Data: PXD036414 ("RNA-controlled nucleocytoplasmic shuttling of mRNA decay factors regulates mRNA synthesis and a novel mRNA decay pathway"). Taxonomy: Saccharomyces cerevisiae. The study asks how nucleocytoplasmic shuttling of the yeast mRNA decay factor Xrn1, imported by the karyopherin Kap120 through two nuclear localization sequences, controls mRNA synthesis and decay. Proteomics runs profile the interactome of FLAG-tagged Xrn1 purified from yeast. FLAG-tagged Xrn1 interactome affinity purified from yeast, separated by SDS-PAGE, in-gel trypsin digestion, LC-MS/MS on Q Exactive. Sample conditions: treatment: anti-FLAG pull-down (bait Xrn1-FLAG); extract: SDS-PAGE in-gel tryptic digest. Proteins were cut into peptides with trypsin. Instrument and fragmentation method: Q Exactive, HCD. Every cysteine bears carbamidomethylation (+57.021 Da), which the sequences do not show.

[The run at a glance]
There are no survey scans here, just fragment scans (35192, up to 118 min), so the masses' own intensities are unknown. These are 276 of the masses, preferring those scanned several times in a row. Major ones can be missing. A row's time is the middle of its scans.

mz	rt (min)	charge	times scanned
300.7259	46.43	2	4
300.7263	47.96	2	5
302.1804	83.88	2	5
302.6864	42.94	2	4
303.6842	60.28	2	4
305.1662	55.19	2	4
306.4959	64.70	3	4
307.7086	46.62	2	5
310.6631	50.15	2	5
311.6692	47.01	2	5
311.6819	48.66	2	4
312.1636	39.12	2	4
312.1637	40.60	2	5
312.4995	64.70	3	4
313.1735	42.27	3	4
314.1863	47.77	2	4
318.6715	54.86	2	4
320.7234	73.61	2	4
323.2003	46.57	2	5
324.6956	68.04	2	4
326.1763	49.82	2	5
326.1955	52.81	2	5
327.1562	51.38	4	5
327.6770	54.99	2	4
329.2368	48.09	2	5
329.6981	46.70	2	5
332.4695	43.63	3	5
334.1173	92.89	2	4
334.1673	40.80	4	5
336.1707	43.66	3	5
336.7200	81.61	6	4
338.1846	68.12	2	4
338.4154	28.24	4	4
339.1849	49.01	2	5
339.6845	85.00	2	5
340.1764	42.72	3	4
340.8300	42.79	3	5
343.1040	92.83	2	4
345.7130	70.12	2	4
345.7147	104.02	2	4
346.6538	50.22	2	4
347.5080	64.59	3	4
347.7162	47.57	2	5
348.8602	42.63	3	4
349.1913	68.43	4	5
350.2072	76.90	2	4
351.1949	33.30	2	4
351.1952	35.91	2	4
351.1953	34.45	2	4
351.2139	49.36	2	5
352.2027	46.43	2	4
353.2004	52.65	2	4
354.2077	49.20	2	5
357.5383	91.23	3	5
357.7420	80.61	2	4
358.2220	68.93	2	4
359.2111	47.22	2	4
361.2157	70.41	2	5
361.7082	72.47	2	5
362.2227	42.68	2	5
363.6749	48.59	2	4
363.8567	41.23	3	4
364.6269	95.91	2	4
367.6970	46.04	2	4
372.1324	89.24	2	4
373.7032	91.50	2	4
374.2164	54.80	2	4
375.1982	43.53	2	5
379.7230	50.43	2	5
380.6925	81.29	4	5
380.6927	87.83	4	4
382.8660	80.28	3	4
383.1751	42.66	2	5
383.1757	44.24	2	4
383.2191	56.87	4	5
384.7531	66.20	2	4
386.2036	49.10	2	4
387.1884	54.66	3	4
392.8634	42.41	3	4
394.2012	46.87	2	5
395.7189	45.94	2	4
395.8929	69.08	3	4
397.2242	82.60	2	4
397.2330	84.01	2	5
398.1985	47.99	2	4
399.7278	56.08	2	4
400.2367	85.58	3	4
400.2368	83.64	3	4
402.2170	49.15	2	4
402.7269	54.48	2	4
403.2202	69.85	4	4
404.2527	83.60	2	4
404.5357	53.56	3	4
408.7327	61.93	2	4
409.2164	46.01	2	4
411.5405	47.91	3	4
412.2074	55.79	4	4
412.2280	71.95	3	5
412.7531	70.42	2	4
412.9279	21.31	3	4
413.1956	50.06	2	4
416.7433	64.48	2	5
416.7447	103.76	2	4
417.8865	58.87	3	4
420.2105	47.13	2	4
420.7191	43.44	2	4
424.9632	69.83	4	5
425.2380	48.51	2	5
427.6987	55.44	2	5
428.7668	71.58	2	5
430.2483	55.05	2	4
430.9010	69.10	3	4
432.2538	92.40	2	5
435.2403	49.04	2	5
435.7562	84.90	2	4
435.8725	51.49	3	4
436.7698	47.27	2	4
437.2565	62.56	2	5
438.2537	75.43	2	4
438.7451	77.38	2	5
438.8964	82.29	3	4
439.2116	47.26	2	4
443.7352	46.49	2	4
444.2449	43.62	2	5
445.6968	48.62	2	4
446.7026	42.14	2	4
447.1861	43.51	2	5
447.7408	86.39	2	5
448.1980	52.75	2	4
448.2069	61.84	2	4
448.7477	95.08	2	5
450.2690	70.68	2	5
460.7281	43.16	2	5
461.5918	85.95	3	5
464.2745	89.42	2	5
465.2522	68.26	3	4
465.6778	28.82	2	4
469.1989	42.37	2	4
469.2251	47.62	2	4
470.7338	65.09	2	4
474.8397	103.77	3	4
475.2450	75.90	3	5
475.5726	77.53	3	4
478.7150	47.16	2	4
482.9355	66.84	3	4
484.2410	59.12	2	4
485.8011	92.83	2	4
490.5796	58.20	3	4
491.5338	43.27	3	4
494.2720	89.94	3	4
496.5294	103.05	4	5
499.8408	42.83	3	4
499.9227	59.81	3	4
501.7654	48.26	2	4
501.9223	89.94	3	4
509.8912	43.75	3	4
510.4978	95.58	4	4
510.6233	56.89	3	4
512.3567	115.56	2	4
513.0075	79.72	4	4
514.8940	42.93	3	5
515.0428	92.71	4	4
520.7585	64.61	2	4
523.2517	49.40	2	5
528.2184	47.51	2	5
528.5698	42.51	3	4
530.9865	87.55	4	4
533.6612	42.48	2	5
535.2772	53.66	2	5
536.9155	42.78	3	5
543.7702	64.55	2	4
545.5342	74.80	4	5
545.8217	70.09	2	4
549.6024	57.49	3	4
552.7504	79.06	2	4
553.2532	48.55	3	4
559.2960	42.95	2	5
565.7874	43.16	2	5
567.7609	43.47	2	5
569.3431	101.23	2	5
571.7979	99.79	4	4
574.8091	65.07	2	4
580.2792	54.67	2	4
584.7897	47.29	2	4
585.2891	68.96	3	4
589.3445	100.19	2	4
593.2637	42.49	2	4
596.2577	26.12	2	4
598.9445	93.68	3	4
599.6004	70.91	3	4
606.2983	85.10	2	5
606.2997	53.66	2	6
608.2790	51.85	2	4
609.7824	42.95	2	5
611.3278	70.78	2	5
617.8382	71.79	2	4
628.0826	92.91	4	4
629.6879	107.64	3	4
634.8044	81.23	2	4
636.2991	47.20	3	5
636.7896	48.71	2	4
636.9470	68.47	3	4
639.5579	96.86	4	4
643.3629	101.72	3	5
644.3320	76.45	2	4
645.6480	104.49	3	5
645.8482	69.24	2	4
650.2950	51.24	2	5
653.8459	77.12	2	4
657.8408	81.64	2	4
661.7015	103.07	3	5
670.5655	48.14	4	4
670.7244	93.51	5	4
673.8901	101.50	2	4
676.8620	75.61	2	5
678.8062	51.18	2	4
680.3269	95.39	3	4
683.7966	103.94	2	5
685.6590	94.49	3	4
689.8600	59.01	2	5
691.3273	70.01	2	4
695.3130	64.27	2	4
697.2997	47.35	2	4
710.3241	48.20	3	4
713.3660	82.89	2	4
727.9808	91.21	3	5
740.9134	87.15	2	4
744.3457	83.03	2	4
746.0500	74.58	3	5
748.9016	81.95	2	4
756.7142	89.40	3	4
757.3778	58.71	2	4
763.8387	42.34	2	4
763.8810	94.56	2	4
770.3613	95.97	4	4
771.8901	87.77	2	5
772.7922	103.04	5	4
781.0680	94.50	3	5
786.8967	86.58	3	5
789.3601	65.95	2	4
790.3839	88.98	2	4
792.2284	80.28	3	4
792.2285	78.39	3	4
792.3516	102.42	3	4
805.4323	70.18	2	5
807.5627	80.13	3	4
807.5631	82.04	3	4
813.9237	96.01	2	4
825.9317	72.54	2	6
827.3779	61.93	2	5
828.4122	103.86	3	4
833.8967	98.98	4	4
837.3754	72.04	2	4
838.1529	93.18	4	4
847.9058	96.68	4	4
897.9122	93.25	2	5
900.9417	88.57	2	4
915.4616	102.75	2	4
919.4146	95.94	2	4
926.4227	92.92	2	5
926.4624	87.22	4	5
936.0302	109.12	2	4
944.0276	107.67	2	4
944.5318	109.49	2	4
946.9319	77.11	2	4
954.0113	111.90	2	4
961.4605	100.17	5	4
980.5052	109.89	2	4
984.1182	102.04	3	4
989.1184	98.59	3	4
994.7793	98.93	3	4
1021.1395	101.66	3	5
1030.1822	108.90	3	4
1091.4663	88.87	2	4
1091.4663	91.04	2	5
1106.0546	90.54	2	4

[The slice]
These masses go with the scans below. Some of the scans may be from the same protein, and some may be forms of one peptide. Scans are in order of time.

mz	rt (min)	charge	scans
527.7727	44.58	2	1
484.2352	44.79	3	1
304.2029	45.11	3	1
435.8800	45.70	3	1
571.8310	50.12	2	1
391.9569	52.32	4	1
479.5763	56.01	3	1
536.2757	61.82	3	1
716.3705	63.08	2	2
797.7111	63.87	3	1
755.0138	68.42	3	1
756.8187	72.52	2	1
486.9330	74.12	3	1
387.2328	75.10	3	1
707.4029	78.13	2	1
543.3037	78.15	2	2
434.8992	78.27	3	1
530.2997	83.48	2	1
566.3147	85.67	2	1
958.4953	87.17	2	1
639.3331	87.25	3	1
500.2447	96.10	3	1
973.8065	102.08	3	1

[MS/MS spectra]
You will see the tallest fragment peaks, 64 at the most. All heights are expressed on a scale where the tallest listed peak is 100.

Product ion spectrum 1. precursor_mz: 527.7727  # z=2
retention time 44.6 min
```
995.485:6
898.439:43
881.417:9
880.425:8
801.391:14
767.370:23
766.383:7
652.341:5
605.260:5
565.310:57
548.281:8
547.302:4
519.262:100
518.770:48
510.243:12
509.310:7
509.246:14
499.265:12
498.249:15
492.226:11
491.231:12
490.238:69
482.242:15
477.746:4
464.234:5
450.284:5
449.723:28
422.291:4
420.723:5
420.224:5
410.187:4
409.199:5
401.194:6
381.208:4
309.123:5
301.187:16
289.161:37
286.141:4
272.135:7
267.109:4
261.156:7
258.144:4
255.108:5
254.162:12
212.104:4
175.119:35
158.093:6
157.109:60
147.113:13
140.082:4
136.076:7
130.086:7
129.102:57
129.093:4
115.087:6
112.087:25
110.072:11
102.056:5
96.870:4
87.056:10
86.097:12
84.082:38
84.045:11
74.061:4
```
Candidate: RPPVDSNNR
Match probability: 99%
From: Nucleolar protein 13 (NOP13, P53883)
Matched peaks:
  87.056 immonium N
  112.087 immonium R-17
  157.109 y1-18
  158.093 y1-17
  175.119 y1
  254.162 b2
  272.135 y2-17
  289.161 y2
  401.194 y7^2
  422.291 a4
  449.723 y8^2
  450.284 b4
  490.238 y4
  518.770 parent-18^2
  519.262 parent-17^2
  547.302 b5-18
  548.281 b5-17
  565.310 b5
  605.260 y5
  652.341 b6
  766.383 b7
  801.391 y7
  880.425 b8
  881.417 y8-17
  898.439 y8

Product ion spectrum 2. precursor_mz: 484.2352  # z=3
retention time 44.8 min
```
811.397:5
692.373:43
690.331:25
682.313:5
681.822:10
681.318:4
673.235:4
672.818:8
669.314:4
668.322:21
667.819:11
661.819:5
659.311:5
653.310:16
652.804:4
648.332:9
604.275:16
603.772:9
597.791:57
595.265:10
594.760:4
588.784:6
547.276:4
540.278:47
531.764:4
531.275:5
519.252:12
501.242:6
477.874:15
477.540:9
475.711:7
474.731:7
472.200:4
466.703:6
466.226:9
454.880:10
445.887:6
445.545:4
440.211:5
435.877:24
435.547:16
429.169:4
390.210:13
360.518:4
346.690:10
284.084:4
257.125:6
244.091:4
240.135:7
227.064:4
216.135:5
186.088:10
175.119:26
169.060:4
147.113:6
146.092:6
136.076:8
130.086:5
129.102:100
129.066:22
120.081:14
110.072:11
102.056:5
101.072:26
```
Candidate: AGQDN(deam)GSKPEYKR
Match probability: 90%
From: Nucleolar protein 13 (NOP13, P53883)
Matched peaks:
  101.072 a2
  102.056 immonium E
  129.066 b2
  136.076 immonium Y
  175.119 y1
  186.088 int. GQ
  216.135 int. SK
  244.091 int. QD
  257.125 b3
  346.690 y5^2
  531.275 y9-18^2
  531.764 y9-17^2
  540.278 y9^2
  588.784 y10-18^2
  597.791 y10^2
  653.310 y11-17^2
  661.819 y11^2
  681.822 y12-17^2
  690.331 y12^2
  692.373 y5

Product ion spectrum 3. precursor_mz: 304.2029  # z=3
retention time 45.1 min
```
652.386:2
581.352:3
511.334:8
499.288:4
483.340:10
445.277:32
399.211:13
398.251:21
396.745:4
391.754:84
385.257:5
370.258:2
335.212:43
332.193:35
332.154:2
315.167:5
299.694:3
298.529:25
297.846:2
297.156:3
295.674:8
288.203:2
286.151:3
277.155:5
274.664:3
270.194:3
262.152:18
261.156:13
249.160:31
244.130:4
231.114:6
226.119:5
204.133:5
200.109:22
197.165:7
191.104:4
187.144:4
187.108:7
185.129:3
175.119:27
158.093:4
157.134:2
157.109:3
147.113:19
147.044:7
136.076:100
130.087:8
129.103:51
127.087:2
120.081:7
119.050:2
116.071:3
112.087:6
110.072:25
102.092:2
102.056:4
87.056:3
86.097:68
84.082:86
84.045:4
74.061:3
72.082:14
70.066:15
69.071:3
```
Candidate: KIAGRPLR
Match probability: 99%
From: Nucleolar protein 13 (NOP13, P53883)
Matched peaks:
  70.066 immonium P
  84.082 immonium K-17
  86.097 immonium L/I
  112.087 immonium R-17
  157.109 y1-18
  158.093 y1-17
  175.119 y1
  270.194 y2-18
  288.203 y2
  298.529 parent-17^3
  299.694 y5^2
  335.212 y6^2
  385.257 y3
  391.754 y7^2
  398.251 int. IAGR
  581.352 y5-17
  652.386 y6-17

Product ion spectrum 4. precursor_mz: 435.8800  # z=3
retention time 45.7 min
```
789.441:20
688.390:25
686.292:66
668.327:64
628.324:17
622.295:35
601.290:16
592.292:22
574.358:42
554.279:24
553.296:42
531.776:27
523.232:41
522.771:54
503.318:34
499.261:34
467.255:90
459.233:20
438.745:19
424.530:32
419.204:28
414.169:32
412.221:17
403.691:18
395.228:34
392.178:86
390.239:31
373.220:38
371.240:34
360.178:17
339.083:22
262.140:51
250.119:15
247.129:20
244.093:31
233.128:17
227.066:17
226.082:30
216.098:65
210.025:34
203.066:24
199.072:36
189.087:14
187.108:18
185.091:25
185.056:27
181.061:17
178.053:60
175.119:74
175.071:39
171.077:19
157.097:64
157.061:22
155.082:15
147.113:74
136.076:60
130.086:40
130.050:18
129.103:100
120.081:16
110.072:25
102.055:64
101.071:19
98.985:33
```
Candidate: NEEGSTNALKDK
Match probability: 99%
From: Nucleolar protein 13 (NOP13, P53883)
Matched peaks:
  102.055 immonium E
  129.103 y1-18
  130.086 y1-17
  147.113 y1
  187.108 y3-17^2
  216.098 a2
  226.082 b2-18
  227.066 b2-17
  244.093 b2
  262.140 y2
  390.239 y3
  395.228 y7^2
  438.745 y8^2
  467.255 y9^2
  503.318 y4
  522.771 y10-18^2
  531.776 y10^2
  574.358 y5
  688.390 y6
  789.441 y7

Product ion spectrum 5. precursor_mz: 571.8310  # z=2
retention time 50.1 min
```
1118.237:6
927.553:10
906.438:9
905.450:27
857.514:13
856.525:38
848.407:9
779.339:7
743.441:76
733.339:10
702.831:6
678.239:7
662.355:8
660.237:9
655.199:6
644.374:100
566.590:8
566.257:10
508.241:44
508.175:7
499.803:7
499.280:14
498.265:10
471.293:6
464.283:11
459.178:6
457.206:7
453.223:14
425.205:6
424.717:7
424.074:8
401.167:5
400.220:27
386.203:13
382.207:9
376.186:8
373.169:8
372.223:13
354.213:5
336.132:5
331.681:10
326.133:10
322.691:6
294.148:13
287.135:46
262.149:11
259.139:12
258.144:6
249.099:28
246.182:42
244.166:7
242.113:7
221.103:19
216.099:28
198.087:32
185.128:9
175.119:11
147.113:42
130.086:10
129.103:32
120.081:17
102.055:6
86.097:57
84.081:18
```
Candidate: GSAAIVPSQGKK
Match probability: 99%
From: Nucleolar protein 13 (NOP13, P53883)
Matched peaks:
  84.081 immonium K-17
  86.097 immonium L/I
  129.103 y1-18
  130.086 y1-17
  147.113 y1
  185.128 int. AI
  198.087 b3-18
  216.099 b3
  259.139 a4
  287.135 b4
  322.691 y6^2
  372.223 y7^2
  382.207 b5-18
  400.220 b5
  464.283 y9^2
  498.265 int. PSQGK
  499.803 y10^2
  644.374 y6
  743.441 y7
  856.525 y8
  927.553 y9

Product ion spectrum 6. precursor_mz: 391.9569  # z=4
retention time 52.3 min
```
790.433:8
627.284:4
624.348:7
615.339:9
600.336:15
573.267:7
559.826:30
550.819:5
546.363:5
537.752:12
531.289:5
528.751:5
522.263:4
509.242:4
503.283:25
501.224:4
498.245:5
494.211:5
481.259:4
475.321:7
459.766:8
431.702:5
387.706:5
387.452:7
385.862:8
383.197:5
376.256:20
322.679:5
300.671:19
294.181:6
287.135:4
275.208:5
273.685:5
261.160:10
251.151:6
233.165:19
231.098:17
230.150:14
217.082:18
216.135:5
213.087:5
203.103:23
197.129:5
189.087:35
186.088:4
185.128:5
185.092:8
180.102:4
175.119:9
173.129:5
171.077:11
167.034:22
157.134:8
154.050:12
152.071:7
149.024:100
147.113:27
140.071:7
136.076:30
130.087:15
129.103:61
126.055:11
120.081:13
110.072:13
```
Candidate: SETELSKEDAVTKK
Match probability: 99%
From: Nucleolar protein 13 (NOP13, P53883)
Matched peaks:
  129.103 y1-18
  130.087 y1-17
  147.113 y1
  189.087 a2
  217.082 b2
  273.685 y5^2
  275.208 y2
  376.256 y3
  387.452 parent-18^4
  387.706 parent-17^4
  459.766 y8^2
  475.321 y4
  501.224 b9-18^2
  503.283 y9^2
  546.363 y5
  550.819 y10-18^2
  559.826 y10^2
  615.339 y11-18^2
  624.348 y11^2
  790.433 y7

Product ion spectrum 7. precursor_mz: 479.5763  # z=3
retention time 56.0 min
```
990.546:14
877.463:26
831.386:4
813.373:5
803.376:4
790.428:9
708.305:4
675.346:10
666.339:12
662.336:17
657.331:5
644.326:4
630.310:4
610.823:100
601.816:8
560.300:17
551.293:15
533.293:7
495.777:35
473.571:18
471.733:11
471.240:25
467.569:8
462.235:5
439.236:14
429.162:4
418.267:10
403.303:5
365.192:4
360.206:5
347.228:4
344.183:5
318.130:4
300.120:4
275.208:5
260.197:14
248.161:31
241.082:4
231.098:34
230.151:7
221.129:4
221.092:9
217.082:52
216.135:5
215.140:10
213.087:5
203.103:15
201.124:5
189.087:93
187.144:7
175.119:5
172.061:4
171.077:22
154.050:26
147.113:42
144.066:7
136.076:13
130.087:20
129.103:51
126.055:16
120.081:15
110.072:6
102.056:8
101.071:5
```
Relative to scan 6, the neutral mass is about 128.09 Da lighter. The peaks in common include that scan's b2 and y1. Shifted by that mass, divided by the ion's charge: scan 6's y3 to 248.161 (y2 here), y4 to 347.228 (y3 here), y5 to 418.267 (y4 here), y7 to 662.336 (y6 here), y9^2 to 439.236 (y8^2 here).
Candidate: SETELSKEDAVTK
Match probability: 99%
From: Nucleolar protein 13 (NOP13, P53883)
Matched peaks:
  102.056 immonium E
  129.103 y1-18
  130.087 y1-17
  147.113 y1
  189.087 a2
  201.124 y4-17^2
  203.103 int. ET-28
  213.087 int. ET-18
  216.135 int. SK
  217.082 b2
  230.151 y2-18
  231.098 int. ET
  248.161 y2
  300.120 b3-18
  318.130 b3
  344.183 int. TEL
  347.228 y3
  418.267 y4
  429.162 b4-18
  439.236 y8^2
  473.571 parent-18^3
  495.777 y9^2
  533.293 y5
  551.293 y10-18^2
  560.300 y10^2
  601.816 y11-18^2
  610.823 y11^2
  644.326 y6-18
  662.336 y6
  666.339 y12-18^2
  675.346 y12^2
  790.428 y7
  877.463 y8
  990.546 y9

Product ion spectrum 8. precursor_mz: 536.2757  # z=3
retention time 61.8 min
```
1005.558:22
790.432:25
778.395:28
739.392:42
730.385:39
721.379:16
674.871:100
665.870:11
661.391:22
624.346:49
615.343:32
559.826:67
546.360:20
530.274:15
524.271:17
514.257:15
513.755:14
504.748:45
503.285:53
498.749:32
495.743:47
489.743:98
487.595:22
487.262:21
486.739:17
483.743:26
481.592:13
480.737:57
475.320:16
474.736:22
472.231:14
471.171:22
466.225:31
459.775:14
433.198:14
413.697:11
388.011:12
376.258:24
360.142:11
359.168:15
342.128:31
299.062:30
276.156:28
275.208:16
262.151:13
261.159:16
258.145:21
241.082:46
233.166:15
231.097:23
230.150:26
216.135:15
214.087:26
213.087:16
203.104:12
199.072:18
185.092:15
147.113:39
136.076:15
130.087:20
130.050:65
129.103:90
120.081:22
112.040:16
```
Against scan 6, the neutral mass is about 42.01 Da heavier. Shared peaks include scan 6's y2, y3, y4, y5, y7, y9^2, y10^2 and y11^2.
Candidate: (ac)-SETELSKEDAVTKK
Match probability: 99%
From: Nucleolar protein 13 (NOP13, P53883)
Matched peaks:
  129.103 y1-18
  130.050 b1
  130.087 y1-17
  147.113 y1
  216.135 int. SK
  230.150 int. TK
  231.097 a2
  241.082 b2-18
  258.145 int. KE
  275.208 y2
  342.128 b3-18
  360.142 b3
  376.258 y3
  471.171 b4-18
  475.320 y4
  503.285 y9^2
  530.274 parent-18^3
  546.360 y5
  559.826 y10^2
  615.343 y11-18^2
  624.346 y11^2
  661.391 y6
  665.870 y12-18^2
  674.871 y12^2
  730.385 y13-18^2
  739.392 y13^2
  790.432 y7
  1005.558 y9

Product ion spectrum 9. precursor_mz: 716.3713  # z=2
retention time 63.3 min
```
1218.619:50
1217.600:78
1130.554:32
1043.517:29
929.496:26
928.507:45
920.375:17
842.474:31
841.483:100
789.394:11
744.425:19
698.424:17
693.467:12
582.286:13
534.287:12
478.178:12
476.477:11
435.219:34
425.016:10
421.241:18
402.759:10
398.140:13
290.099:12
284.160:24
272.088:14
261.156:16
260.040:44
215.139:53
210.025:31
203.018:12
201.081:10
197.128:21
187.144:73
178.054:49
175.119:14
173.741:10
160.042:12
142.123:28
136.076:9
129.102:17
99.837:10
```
Candidate: ITSSDSPPIVSSNK
Match probability: 99%
From: GTPase-activating protein SAC7 (SAC7, P17121)
Matched peaks:
  129.102 y1-18
  187.144 a2
  197.128 b2-18
  215.139 b2
  261.156 y2
  272.088 int. SSD-18
  284.160 b3-18
  290.099 int. SSD
  421.241 y8^2
  435.219 y4
  534.287 y5
  744.425 y7
  841.483 y8
  928.507 y9
  1217.600 y12

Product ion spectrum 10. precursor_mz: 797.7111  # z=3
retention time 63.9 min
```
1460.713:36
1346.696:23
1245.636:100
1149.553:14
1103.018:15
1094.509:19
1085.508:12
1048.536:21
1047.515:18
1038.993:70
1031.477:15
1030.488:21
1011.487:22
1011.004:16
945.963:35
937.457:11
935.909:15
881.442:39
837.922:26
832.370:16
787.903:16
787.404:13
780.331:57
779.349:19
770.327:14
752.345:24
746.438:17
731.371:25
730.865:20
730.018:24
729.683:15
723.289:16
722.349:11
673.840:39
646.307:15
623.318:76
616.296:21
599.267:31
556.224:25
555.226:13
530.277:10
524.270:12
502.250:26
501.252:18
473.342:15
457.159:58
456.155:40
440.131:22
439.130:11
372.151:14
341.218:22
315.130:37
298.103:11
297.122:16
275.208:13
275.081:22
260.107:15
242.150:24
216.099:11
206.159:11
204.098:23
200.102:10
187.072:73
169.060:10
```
Candidate: DAQGEESTINTPTGDESGEVVKK
Match probability: 99%
From: Nucleolar protein 13 (NOP13, P53883)
Matched peaks:
  169.060 b2-18
  187.072 b2
  200.102 int. AQ
  216.099 int. NT
  275.208 y2
  297.122 b3-18
  298.103 b3-17
  315.130 b3
  372.151 b4
  473.342 y4
  524.270 y10^2
  623.318 y12^2
  673.840 y13^2
  722.349 y14-17^2
  730.865 y14^2
  731.371 y14^2 13C
  746.438 y7
  787.404 y15^2
  787.903 y15^2 13C
  837.922 y16^2
  881.442 y17^2
  937.457 y18-17^2
  945.963 y18^2
  1030.488 y10-17
  1038.993 y20^2
  1047.515 y10
  1094.509 y21-17^2
  1103.018 y21^2
  1245.636 y12
  1346.696 y13
  1460.713 y14

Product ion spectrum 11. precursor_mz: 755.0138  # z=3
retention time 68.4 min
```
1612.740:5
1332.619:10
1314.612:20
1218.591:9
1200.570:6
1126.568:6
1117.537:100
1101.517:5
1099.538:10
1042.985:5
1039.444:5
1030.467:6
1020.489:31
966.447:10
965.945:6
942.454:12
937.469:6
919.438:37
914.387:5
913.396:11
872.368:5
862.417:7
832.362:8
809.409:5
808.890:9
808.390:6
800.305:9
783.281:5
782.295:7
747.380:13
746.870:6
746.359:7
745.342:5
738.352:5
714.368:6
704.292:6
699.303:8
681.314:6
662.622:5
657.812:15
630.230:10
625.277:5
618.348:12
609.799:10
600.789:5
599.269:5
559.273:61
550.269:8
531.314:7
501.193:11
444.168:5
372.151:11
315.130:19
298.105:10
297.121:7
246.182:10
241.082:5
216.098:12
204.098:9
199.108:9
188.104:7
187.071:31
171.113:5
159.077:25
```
Relative to scan 10, this peptide measures about 128.09 Da lighter. The peaks in common include that scan's b2, b3 and b4. Moved by the same mass, divided by the ion's charge: that scan's y7 to 618.348 (y6 here), y10 to 919.438 (y9 here), y12 to 1117.537 (y11 here), y12^2 to 559.273 (y11^2 here), y13 to 1218.591 (y12 here).
Candidate: DAQGEESTINTPTGDESGEVVK
Match probability: 99%
From: Nucleolar protein 13 (NOP13, P53883)
Matched peaks:
  159.077 a2
  171.113 int. TP-28
  187.071 b2
  188.104 int. NT-28
  199.108 int. TP
  216.098 int. NT
  246.182 y2
  297.121 b3-18
  298.105 b3-17
  315.130 b3
  372.151 b4
  501.193 b5
  531.314 y5
  550.269 y11-18^2
  559.273 y11^2
  600.789 y12-18^2
  609.799 y12^2
  618.348 y6
  630.230 b6
  657.812 y13-18^2
  747.380 y7
  800.305 b8-18
  808.390 y16-18^2
  808.890 y16-17^2
  862.417 y8
  913.396 b9-18
  919.438 y9
  965.945 y19-18^2
  966.447 y19-17^2
  1020.489 y10
  1030.467 y20-17^2
  1099.538 y11-18
  1117.537 y11
  1200.570 y12-18
  1218.591 y12
  1314.612 y13-18
  1332.619 y13

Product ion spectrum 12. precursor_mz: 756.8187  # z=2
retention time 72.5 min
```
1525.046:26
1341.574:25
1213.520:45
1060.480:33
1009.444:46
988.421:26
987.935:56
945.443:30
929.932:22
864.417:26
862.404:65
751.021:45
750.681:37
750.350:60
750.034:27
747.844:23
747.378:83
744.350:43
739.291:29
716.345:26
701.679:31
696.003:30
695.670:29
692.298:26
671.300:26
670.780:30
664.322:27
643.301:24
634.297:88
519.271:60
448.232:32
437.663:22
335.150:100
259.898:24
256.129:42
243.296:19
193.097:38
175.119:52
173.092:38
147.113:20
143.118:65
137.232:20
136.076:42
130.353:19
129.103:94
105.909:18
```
Candidate: ATTDDM(ox)DLDAICR
Match probability: 99%
From: KH domain-containing protein YLL032C (YLL032C, Q07834)
Matched peaks:
  173.092 b2
  175.119 y1
  256.129 b3-18
  335.150 y2
  448.232 y3
  519.271 y4
  634.297 y5
  670.780 y11^2
  747.378 y6
  862.404 y7
  945.443 y8-64
  1009.444 y8

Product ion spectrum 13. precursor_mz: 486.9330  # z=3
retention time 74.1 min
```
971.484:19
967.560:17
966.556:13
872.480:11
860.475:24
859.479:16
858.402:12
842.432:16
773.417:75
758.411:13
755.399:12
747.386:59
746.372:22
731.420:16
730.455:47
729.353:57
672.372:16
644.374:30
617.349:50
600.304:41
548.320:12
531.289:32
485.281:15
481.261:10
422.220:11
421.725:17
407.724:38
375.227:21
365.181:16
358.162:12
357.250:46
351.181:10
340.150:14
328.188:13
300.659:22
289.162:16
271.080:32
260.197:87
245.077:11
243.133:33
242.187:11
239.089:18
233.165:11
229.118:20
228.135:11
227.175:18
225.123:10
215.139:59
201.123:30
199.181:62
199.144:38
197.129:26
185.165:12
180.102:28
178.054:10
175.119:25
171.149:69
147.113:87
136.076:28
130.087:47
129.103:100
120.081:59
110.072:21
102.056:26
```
Candidate: RKAEDEIEIDLK
Match probability: 99%
From: Nucleolar protein 13 (NOP13, P53883)
Matched peaks:
  102.056 immonium E
  129.103 y1-18
  130.087 y1-17
  147.113 y1
  242.187 y2-18
  260.197 y2
  300.659 b5^2
  340.150 int. DEI-18
  358.162 int. DEI
  365.181 b6^2
  375.227 y3
  421.725 b7^2
  481.261 parent-17^3
  485.281 b4
  600.304 b5
  617.349 y5
  729.353 b6
  842.432 b7
  859.479 y7
  971.484 b8

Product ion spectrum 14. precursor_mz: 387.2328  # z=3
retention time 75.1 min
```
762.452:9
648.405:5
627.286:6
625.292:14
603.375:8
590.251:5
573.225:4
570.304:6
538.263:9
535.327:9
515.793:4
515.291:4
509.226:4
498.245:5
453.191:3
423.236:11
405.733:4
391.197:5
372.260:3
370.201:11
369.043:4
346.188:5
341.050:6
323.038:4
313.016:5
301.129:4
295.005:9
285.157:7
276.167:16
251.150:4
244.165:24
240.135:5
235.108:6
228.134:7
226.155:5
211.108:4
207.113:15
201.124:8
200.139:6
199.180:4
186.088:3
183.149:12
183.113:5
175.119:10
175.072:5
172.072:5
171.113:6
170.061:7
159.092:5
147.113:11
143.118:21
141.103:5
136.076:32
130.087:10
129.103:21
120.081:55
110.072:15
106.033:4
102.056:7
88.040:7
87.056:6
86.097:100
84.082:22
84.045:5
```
Candidate: LNGLNLYKPK
Match probability: 99%
From: ATP-dependent RNA helicase DBP6 (DBP6, P53734)
Matched peaks:
  84.082 immonium K-17
  86.097 immonium L/I
  87.056 immonium N
  129.103 y1-18
  130.087 y1-17
  136.076 immonium Y
  147.113 y1
  200.139 a2
  211.108 b2-17
  226.155 y2-18
  228.134 b2
  244.165 y2
  285.157 b3
  372.260 y3
  391.197 int. NLY
  515.291 y9-17^2
  515.793 y9-17^2 13C
  535.327 y4
  648.405 y5
  762.452 y6

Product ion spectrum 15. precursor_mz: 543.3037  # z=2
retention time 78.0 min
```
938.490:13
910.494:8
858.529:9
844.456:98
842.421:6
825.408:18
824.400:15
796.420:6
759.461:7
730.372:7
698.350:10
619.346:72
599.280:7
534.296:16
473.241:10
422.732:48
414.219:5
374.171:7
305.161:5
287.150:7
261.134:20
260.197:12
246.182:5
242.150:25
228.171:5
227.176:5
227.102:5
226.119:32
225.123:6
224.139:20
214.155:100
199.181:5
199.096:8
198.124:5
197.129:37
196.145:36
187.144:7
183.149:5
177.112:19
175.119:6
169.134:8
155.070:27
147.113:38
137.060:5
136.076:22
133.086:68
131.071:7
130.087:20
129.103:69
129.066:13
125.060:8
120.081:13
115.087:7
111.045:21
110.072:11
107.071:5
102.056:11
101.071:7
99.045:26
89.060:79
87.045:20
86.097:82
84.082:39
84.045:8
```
Candidate: QIPQPEFVK
Match probability: 98%
From: ATP-dependent RNA helicase DBP6 (DBP6, P53734)
Matched peaks:
  84.045 immonium E-18
  84.082 immonium K-17
  86.097 immonium L/I
  101.071 a1
  102.056 immonium E
  120.081 immonium F
  129.103 y1-18
  130.087 y1-17
  147.113 y1
  198.124 int. PQ-28
  214.155 a2
  224.139 b2-18
  225.123 b2-17
  226.119 int. PQ
  227.102 int. PE
  228.171 y2-18
  242.150 b2
  246.182 y2
  374.171 int. PEF
  414.219 y7-17^2
  422.732 y7^2
  473.241 int. PEFV
  534.296 parent-18^2
  599.280 int. PQPEF
  619.346 y5
  698.350 int. PQPEFV
  730.372 y6-17
  844.456 y7

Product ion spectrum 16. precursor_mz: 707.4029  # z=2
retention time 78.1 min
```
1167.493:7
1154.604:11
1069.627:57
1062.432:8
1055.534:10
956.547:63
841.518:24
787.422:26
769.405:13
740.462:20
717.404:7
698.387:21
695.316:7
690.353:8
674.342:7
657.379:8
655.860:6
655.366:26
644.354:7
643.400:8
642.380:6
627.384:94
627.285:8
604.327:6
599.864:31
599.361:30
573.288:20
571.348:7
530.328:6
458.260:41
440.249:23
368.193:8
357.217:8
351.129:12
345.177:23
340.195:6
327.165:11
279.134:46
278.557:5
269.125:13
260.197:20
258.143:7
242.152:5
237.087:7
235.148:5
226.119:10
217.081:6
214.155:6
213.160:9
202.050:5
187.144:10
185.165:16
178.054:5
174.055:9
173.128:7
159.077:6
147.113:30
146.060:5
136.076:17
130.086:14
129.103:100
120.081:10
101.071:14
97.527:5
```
Candidate: TDKLDTLPGNVIK
Match probability: 99%
From: ATP-dependent RNA helicase DBP6 (DBP6, P53734)
Matched peaks:
  129.103 y1-18
  130.086 y1-17
  147.113 y1
  185.165 int. VI-28
  213.160 int. VI
  217.081 b2
  260.197 y2
  269.125 int. PGN
  327.165 b3-18
  345.177 b3
  368.193 int. PGNV
  440.249 b4-18
  458.260 b4
  530.328 y5
  573.288 b5
  599.361 y11^2
  599.864 y11^2 13C
  627.384 y6
  674.342 b6
  698.387 parent-18^2
  740.462 y7
  769.405 b7-18
  787.422 b7
  841.518 y8
  956.547 y9
  1055.534 b10
  1069.627 y10
  1154.604 b11

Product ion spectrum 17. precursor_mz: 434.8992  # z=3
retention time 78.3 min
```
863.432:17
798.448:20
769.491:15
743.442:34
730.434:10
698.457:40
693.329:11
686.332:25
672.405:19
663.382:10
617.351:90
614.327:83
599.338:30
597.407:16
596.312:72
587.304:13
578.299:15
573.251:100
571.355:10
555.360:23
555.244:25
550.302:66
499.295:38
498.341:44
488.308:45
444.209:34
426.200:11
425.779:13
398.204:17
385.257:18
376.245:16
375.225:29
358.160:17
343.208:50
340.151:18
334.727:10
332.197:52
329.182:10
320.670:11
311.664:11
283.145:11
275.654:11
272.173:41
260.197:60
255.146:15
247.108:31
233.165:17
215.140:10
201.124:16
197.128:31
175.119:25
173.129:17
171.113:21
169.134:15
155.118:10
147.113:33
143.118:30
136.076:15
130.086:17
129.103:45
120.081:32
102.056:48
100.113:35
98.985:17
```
Relative to scan 13, the neutral mass is about 156.10 Da lighter. Recurring here: that scan's y1, y2, y3 and y5. Shifted by that mass: that scan's b4 to 329.182 (b3 here), b5 to 444.209 (b4 here), b6 to 573.251 (b5 here), b7 to 686.332 (b6 here).
Candidate: KAEDEIEIDLK
Match probability: 99%
From: Nucleolar protein 13 (NOP13, P53883)
Matched peaks:
  102.056 immonium E
  129.103 y1-18
  130.086 y1-17
  147.113 y1
  260.197 y2
  329.182 b3
  340.151 int. DEI-18
  358.160 int. DEI
  375.225 y3
  426.200 b4-18
  444.209 b4
  488.308 y4
  555.244 b5-18
  573.251 b5
  599.338 y5-18
  617.351 y5
  686.332 b6
  730.434 y6

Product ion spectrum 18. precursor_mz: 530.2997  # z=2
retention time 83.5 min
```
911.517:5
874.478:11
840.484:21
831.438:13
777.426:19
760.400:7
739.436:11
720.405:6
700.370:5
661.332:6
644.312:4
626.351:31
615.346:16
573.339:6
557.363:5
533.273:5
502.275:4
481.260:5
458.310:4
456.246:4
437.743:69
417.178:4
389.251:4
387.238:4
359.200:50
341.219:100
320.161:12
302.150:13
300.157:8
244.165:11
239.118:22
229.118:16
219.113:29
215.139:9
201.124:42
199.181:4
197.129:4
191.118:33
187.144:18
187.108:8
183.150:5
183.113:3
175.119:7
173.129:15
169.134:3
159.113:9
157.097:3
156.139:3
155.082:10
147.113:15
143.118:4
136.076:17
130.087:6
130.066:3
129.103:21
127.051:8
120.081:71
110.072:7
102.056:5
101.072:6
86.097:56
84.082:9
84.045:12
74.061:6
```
Candidate: no confident match
Part of the spectrum fits: DLAVQWAEK/2 at m/z 530.28, with y1 147.113, b2 229.118, b3 300.157, y4 533.273, y5 661.332, y6 760.400, y7 831.438

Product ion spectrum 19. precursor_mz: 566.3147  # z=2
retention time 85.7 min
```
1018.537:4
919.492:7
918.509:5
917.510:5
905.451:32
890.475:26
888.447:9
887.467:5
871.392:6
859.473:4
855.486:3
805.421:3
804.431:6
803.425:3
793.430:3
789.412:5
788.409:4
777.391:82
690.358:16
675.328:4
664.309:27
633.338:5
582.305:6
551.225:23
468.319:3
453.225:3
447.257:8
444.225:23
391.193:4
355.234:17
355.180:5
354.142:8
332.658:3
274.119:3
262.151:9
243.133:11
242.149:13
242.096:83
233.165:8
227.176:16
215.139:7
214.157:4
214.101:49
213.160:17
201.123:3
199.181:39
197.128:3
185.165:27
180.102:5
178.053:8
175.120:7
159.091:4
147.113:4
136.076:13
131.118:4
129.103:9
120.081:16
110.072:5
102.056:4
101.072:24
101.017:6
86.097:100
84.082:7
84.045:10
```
Candidate: LLQLICESR
Match probability: 99%
From: ATP-dependent RNA helicase DBP6 (DBP6, P53734)
Matched peaks:
  84.045 immonium E-18
  86.097 immonium L/I
  101.072 immonium Q
  102.056 immonium E
  175.120 y1
  199.181 a2
  214.157 int. LQ-28
  227.176 b2
  242.149 int. LQ
  262.151 y2
  332.658 y5^2
  355.234 b3
  391.193 y3
  444.225 y7-18^2
  453.225 y7^2
  468.319 b4
  551.225 y4
  664.309 y5
  777.391 y6
  905.451 y7
  1018.537 y8

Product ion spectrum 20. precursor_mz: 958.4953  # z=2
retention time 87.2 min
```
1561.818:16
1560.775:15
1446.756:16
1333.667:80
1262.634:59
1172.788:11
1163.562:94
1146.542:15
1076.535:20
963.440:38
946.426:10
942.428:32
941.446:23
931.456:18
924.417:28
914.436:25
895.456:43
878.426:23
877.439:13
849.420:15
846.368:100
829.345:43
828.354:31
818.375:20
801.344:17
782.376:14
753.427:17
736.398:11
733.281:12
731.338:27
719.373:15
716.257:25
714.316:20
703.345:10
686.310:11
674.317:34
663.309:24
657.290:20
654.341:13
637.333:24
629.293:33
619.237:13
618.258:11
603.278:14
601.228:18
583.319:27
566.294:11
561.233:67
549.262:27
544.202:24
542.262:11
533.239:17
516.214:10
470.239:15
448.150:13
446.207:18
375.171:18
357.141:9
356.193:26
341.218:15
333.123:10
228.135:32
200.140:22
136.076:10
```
Candidate: NLQNLAVSINSVNSNNSK
Match probability: 99%
From: ATP-dependent RNA helicase DBP6 (DBP6, P53734)
Matched peaks:
  200.140 a2
  228.135 b2
  356.193 b3
  470.239 b4
  549.262 y5
  566.294 b5-17
  583.319 b5
  637.333 b6-17
  663.309 y6
  736.398 b7-17
  753.427 b7
  946.426 y9-17
  963.440 y9
  1076.535 y10
  1146.542 y11-17
  1163.562 y11
  1262.634 y12
  1333.667 y13
  1446.756 y14

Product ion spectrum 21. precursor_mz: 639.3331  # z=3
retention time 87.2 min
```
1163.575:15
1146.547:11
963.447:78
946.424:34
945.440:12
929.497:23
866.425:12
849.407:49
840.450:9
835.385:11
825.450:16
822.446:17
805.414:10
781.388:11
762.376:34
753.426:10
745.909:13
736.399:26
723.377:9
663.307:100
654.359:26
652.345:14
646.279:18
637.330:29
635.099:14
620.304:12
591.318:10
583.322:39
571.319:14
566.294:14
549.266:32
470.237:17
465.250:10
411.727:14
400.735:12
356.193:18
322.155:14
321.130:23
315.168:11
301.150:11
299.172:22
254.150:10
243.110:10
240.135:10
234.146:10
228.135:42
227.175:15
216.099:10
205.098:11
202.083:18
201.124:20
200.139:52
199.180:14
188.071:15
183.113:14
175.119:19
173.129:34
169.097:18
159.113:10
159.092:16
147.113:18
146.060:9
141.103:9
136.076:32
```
Same neutral mass as scan 20, in a different charge state and at about the same time. Recurring here: scan 20's b3, b4, b5, b7, y5, y6, y9 and y11.
Candidate: NLQNLAVSINSVNSNNSK
Match probability: 99%
From: ATP-dependent RNA helicase DBP6 (DBP6, P53734)
Matched peaks:
  147.113 y1
  173.129 int. SI-28
  183.113 int. SI-18
  200.139 a2
  201.124 int. SI
  202.083 int. NS
  228.135 b2
  234.146 y2
  243.110 int. QN
  299.172 int. NLA
  301.150 int. NSV
  315.168 int. SIN
  356.193 b3
  470.237 b4
  549.266 y5
  566.294 b5-17
  583.322 b5
  637.330 b6-17
  646.279 y6-17
  654.359 b6
  663.307 y6
  736.399 b7-17
  753.426 b7
  762.376 y7
  822.446 b8-18
  840.450 b8
  849.407 y8
  945.440 y9-18
  946.424 y9-17
  963.447 y9
  1146.547 y11-17
  1163.575 y11

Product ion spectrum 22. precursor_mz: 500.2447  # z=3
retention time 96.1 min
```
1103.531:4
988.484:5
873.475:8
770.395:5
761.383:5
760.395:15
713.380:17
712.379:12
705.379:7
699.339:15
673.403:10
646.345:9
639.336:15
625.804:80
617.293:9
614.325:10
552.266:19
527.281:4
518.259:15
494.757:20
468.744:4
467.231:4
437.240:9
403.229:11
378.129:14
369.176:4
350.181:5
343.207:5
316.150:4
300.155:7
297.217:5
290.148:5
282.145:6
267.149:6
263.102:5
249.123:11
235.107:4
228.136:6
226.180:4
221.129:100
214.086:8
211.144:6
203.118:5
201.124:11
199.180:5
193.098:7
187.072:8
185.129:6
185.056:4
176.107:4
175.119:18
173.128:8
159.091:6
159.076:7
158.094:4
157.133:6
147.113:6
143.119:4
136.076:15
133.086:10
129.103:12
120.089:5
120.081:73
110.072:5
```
Candidate: TFFDDLNKDLDR
Match probability: 99%
From: ATP-dependent RNA helicase DBP6 (DBP6, P53734)
Matched peaks:
  120.081 immonium F
  158.094 y1-17
  175.119 y1
  221.129 a2
  228.136 int. LN
  235.107 int. FD-28
  249.123 b2
  263.102 int. FD
  290.148 y2
  378.129 int. FDD
  403.229 y3
  437.240 y7^2
  494.757 y8^2
  518.259 y4
  552.266 y9^2
  617.293 y10-17^2
  625.804 y10^2
  646.345 y5
  699.339 y11^2
  760.395 y6
  873.475 y7
  1103.531 y9

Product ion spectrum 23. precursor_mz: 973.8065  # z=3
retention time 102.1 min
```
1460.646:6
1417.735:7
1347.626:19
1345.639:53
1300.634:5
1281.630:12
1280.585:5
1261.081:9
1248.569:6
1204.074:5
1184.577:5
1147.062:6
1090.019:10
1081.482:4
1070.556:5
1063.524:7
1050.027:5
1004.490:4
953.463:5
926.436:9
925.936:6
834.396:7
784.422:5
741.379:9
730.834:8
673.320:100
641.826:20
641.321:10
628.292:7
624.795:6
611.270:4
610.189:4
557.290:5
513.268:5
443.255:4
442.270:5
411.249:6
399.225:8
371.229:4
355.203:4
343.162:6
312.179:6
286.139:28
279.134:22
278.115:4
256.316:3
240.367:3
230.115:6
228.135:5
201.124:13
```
Candidate: GIDINDITQVINYDPPM(ox)SSQQYVHR
Match probability: 99%
From: ATP-dependent RNA helicase DBP6 (DBP6, P53734)
Matched peaks:
  228.135 int. IN
  230.115 int. TQ
  278.115 int. NY
  286.139 b3
  312.179 y2
  343.162 int. DIN
  371.229 a4
  399.225 b4
  411.249 y3
  442.270 int. ITQV
  513.268 b5
  557.290 y4-17
  611.270 b6-17
  624.795 y10^2
  628.292 b6
  641.321 y11-64^2
  673.320 y11^2
  730.834 y12^2
  741.379 b7
  925.936 y15^2
  926.436 y15^2 13C
  953.463 b9-17
  1004.490 y8
  1090.019 y18^2
  1184.577 y10-64
  1204.074 y20^2
  1248.569 y10
  1261.081 y21^2
  1281.630 y11-64
  1345.639 y11
  1460.646 y12

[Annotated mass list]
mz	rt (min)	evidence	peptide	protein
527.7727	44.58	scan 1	RPPVDSNNR	NOP13
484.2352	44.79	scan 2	AGQDN(deam)GSKPEYKR	NOP13
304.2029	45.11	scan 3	KIAGRPLR	NOP13
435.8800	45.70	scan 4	NEEGSTNALKDK	NOP13
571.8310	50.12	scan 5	GSAAIVPSQGKK	NOP13
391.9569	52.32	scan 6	SETELSKEDAVTKK	NOP13
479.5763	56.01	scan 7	SETELSKEDAVTK	NOP13
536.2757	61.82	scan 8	(ac)-SETELSKEDAVTKK	NOP13
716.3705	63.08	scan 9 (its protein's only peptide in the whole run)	ITSSDSPPIVSSNK	SAC7 (rests on one peptide)
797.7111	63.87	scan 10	DAQGEESTINTPTGDESGEVVKK	NOP13
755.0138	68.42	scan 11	DAQGEESTINTPTGDESGEVVK	NOP13
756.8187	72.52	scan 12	ATTDDM(ox)DLDAICR	YLL032C
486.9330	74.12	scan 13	RKAEDEIEIDLK	NOP13
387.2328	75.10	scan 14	LNGLNLYKPK	DBP6
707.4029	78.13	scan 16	TDKLDTLPGNVIK	DBP6
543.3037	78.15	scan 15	QIPQPEFVK	DBP6
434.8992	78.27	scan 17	KAEDEIEIDLK	NOP13
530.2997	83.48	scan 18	unlabelled	-
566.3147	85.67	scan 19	LLQLICESR	DBP6
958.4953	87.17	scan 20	NLQNLAVSINSVNSNNSK	DBP6
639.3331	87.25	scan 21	NLQNLAVSINSVNSNNSK	DBP6
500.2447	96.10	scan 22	TFFDDLNKDLDR	DBP6
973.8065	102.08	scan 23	GIDINDITQVINYDPPM(ox)SSQQYVHR	DBP6

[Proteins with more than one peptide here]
- Scans 1, 2, 3, 4, 5, 6, 7, 8, 10, 11, 13 and 17: 11 peptides of Nucleolar protein 13 (NOP13, P53883). These scans cover residues 2-15, 32-43, 95-117, 289-300, 304-311, 349-361, 367-375 and 388-399 of its 403 residues.
- Scans 14, 15, 16, 19, 20, 21, 22 and 23: 7 peptides of ATP-dependent RNA helicase DBP6 (DBP6, P53734). These scans cover residues 133-141, 364-376, 390-399, 467-475, 483-500, 531-555 and 579-590 of its 629 residues.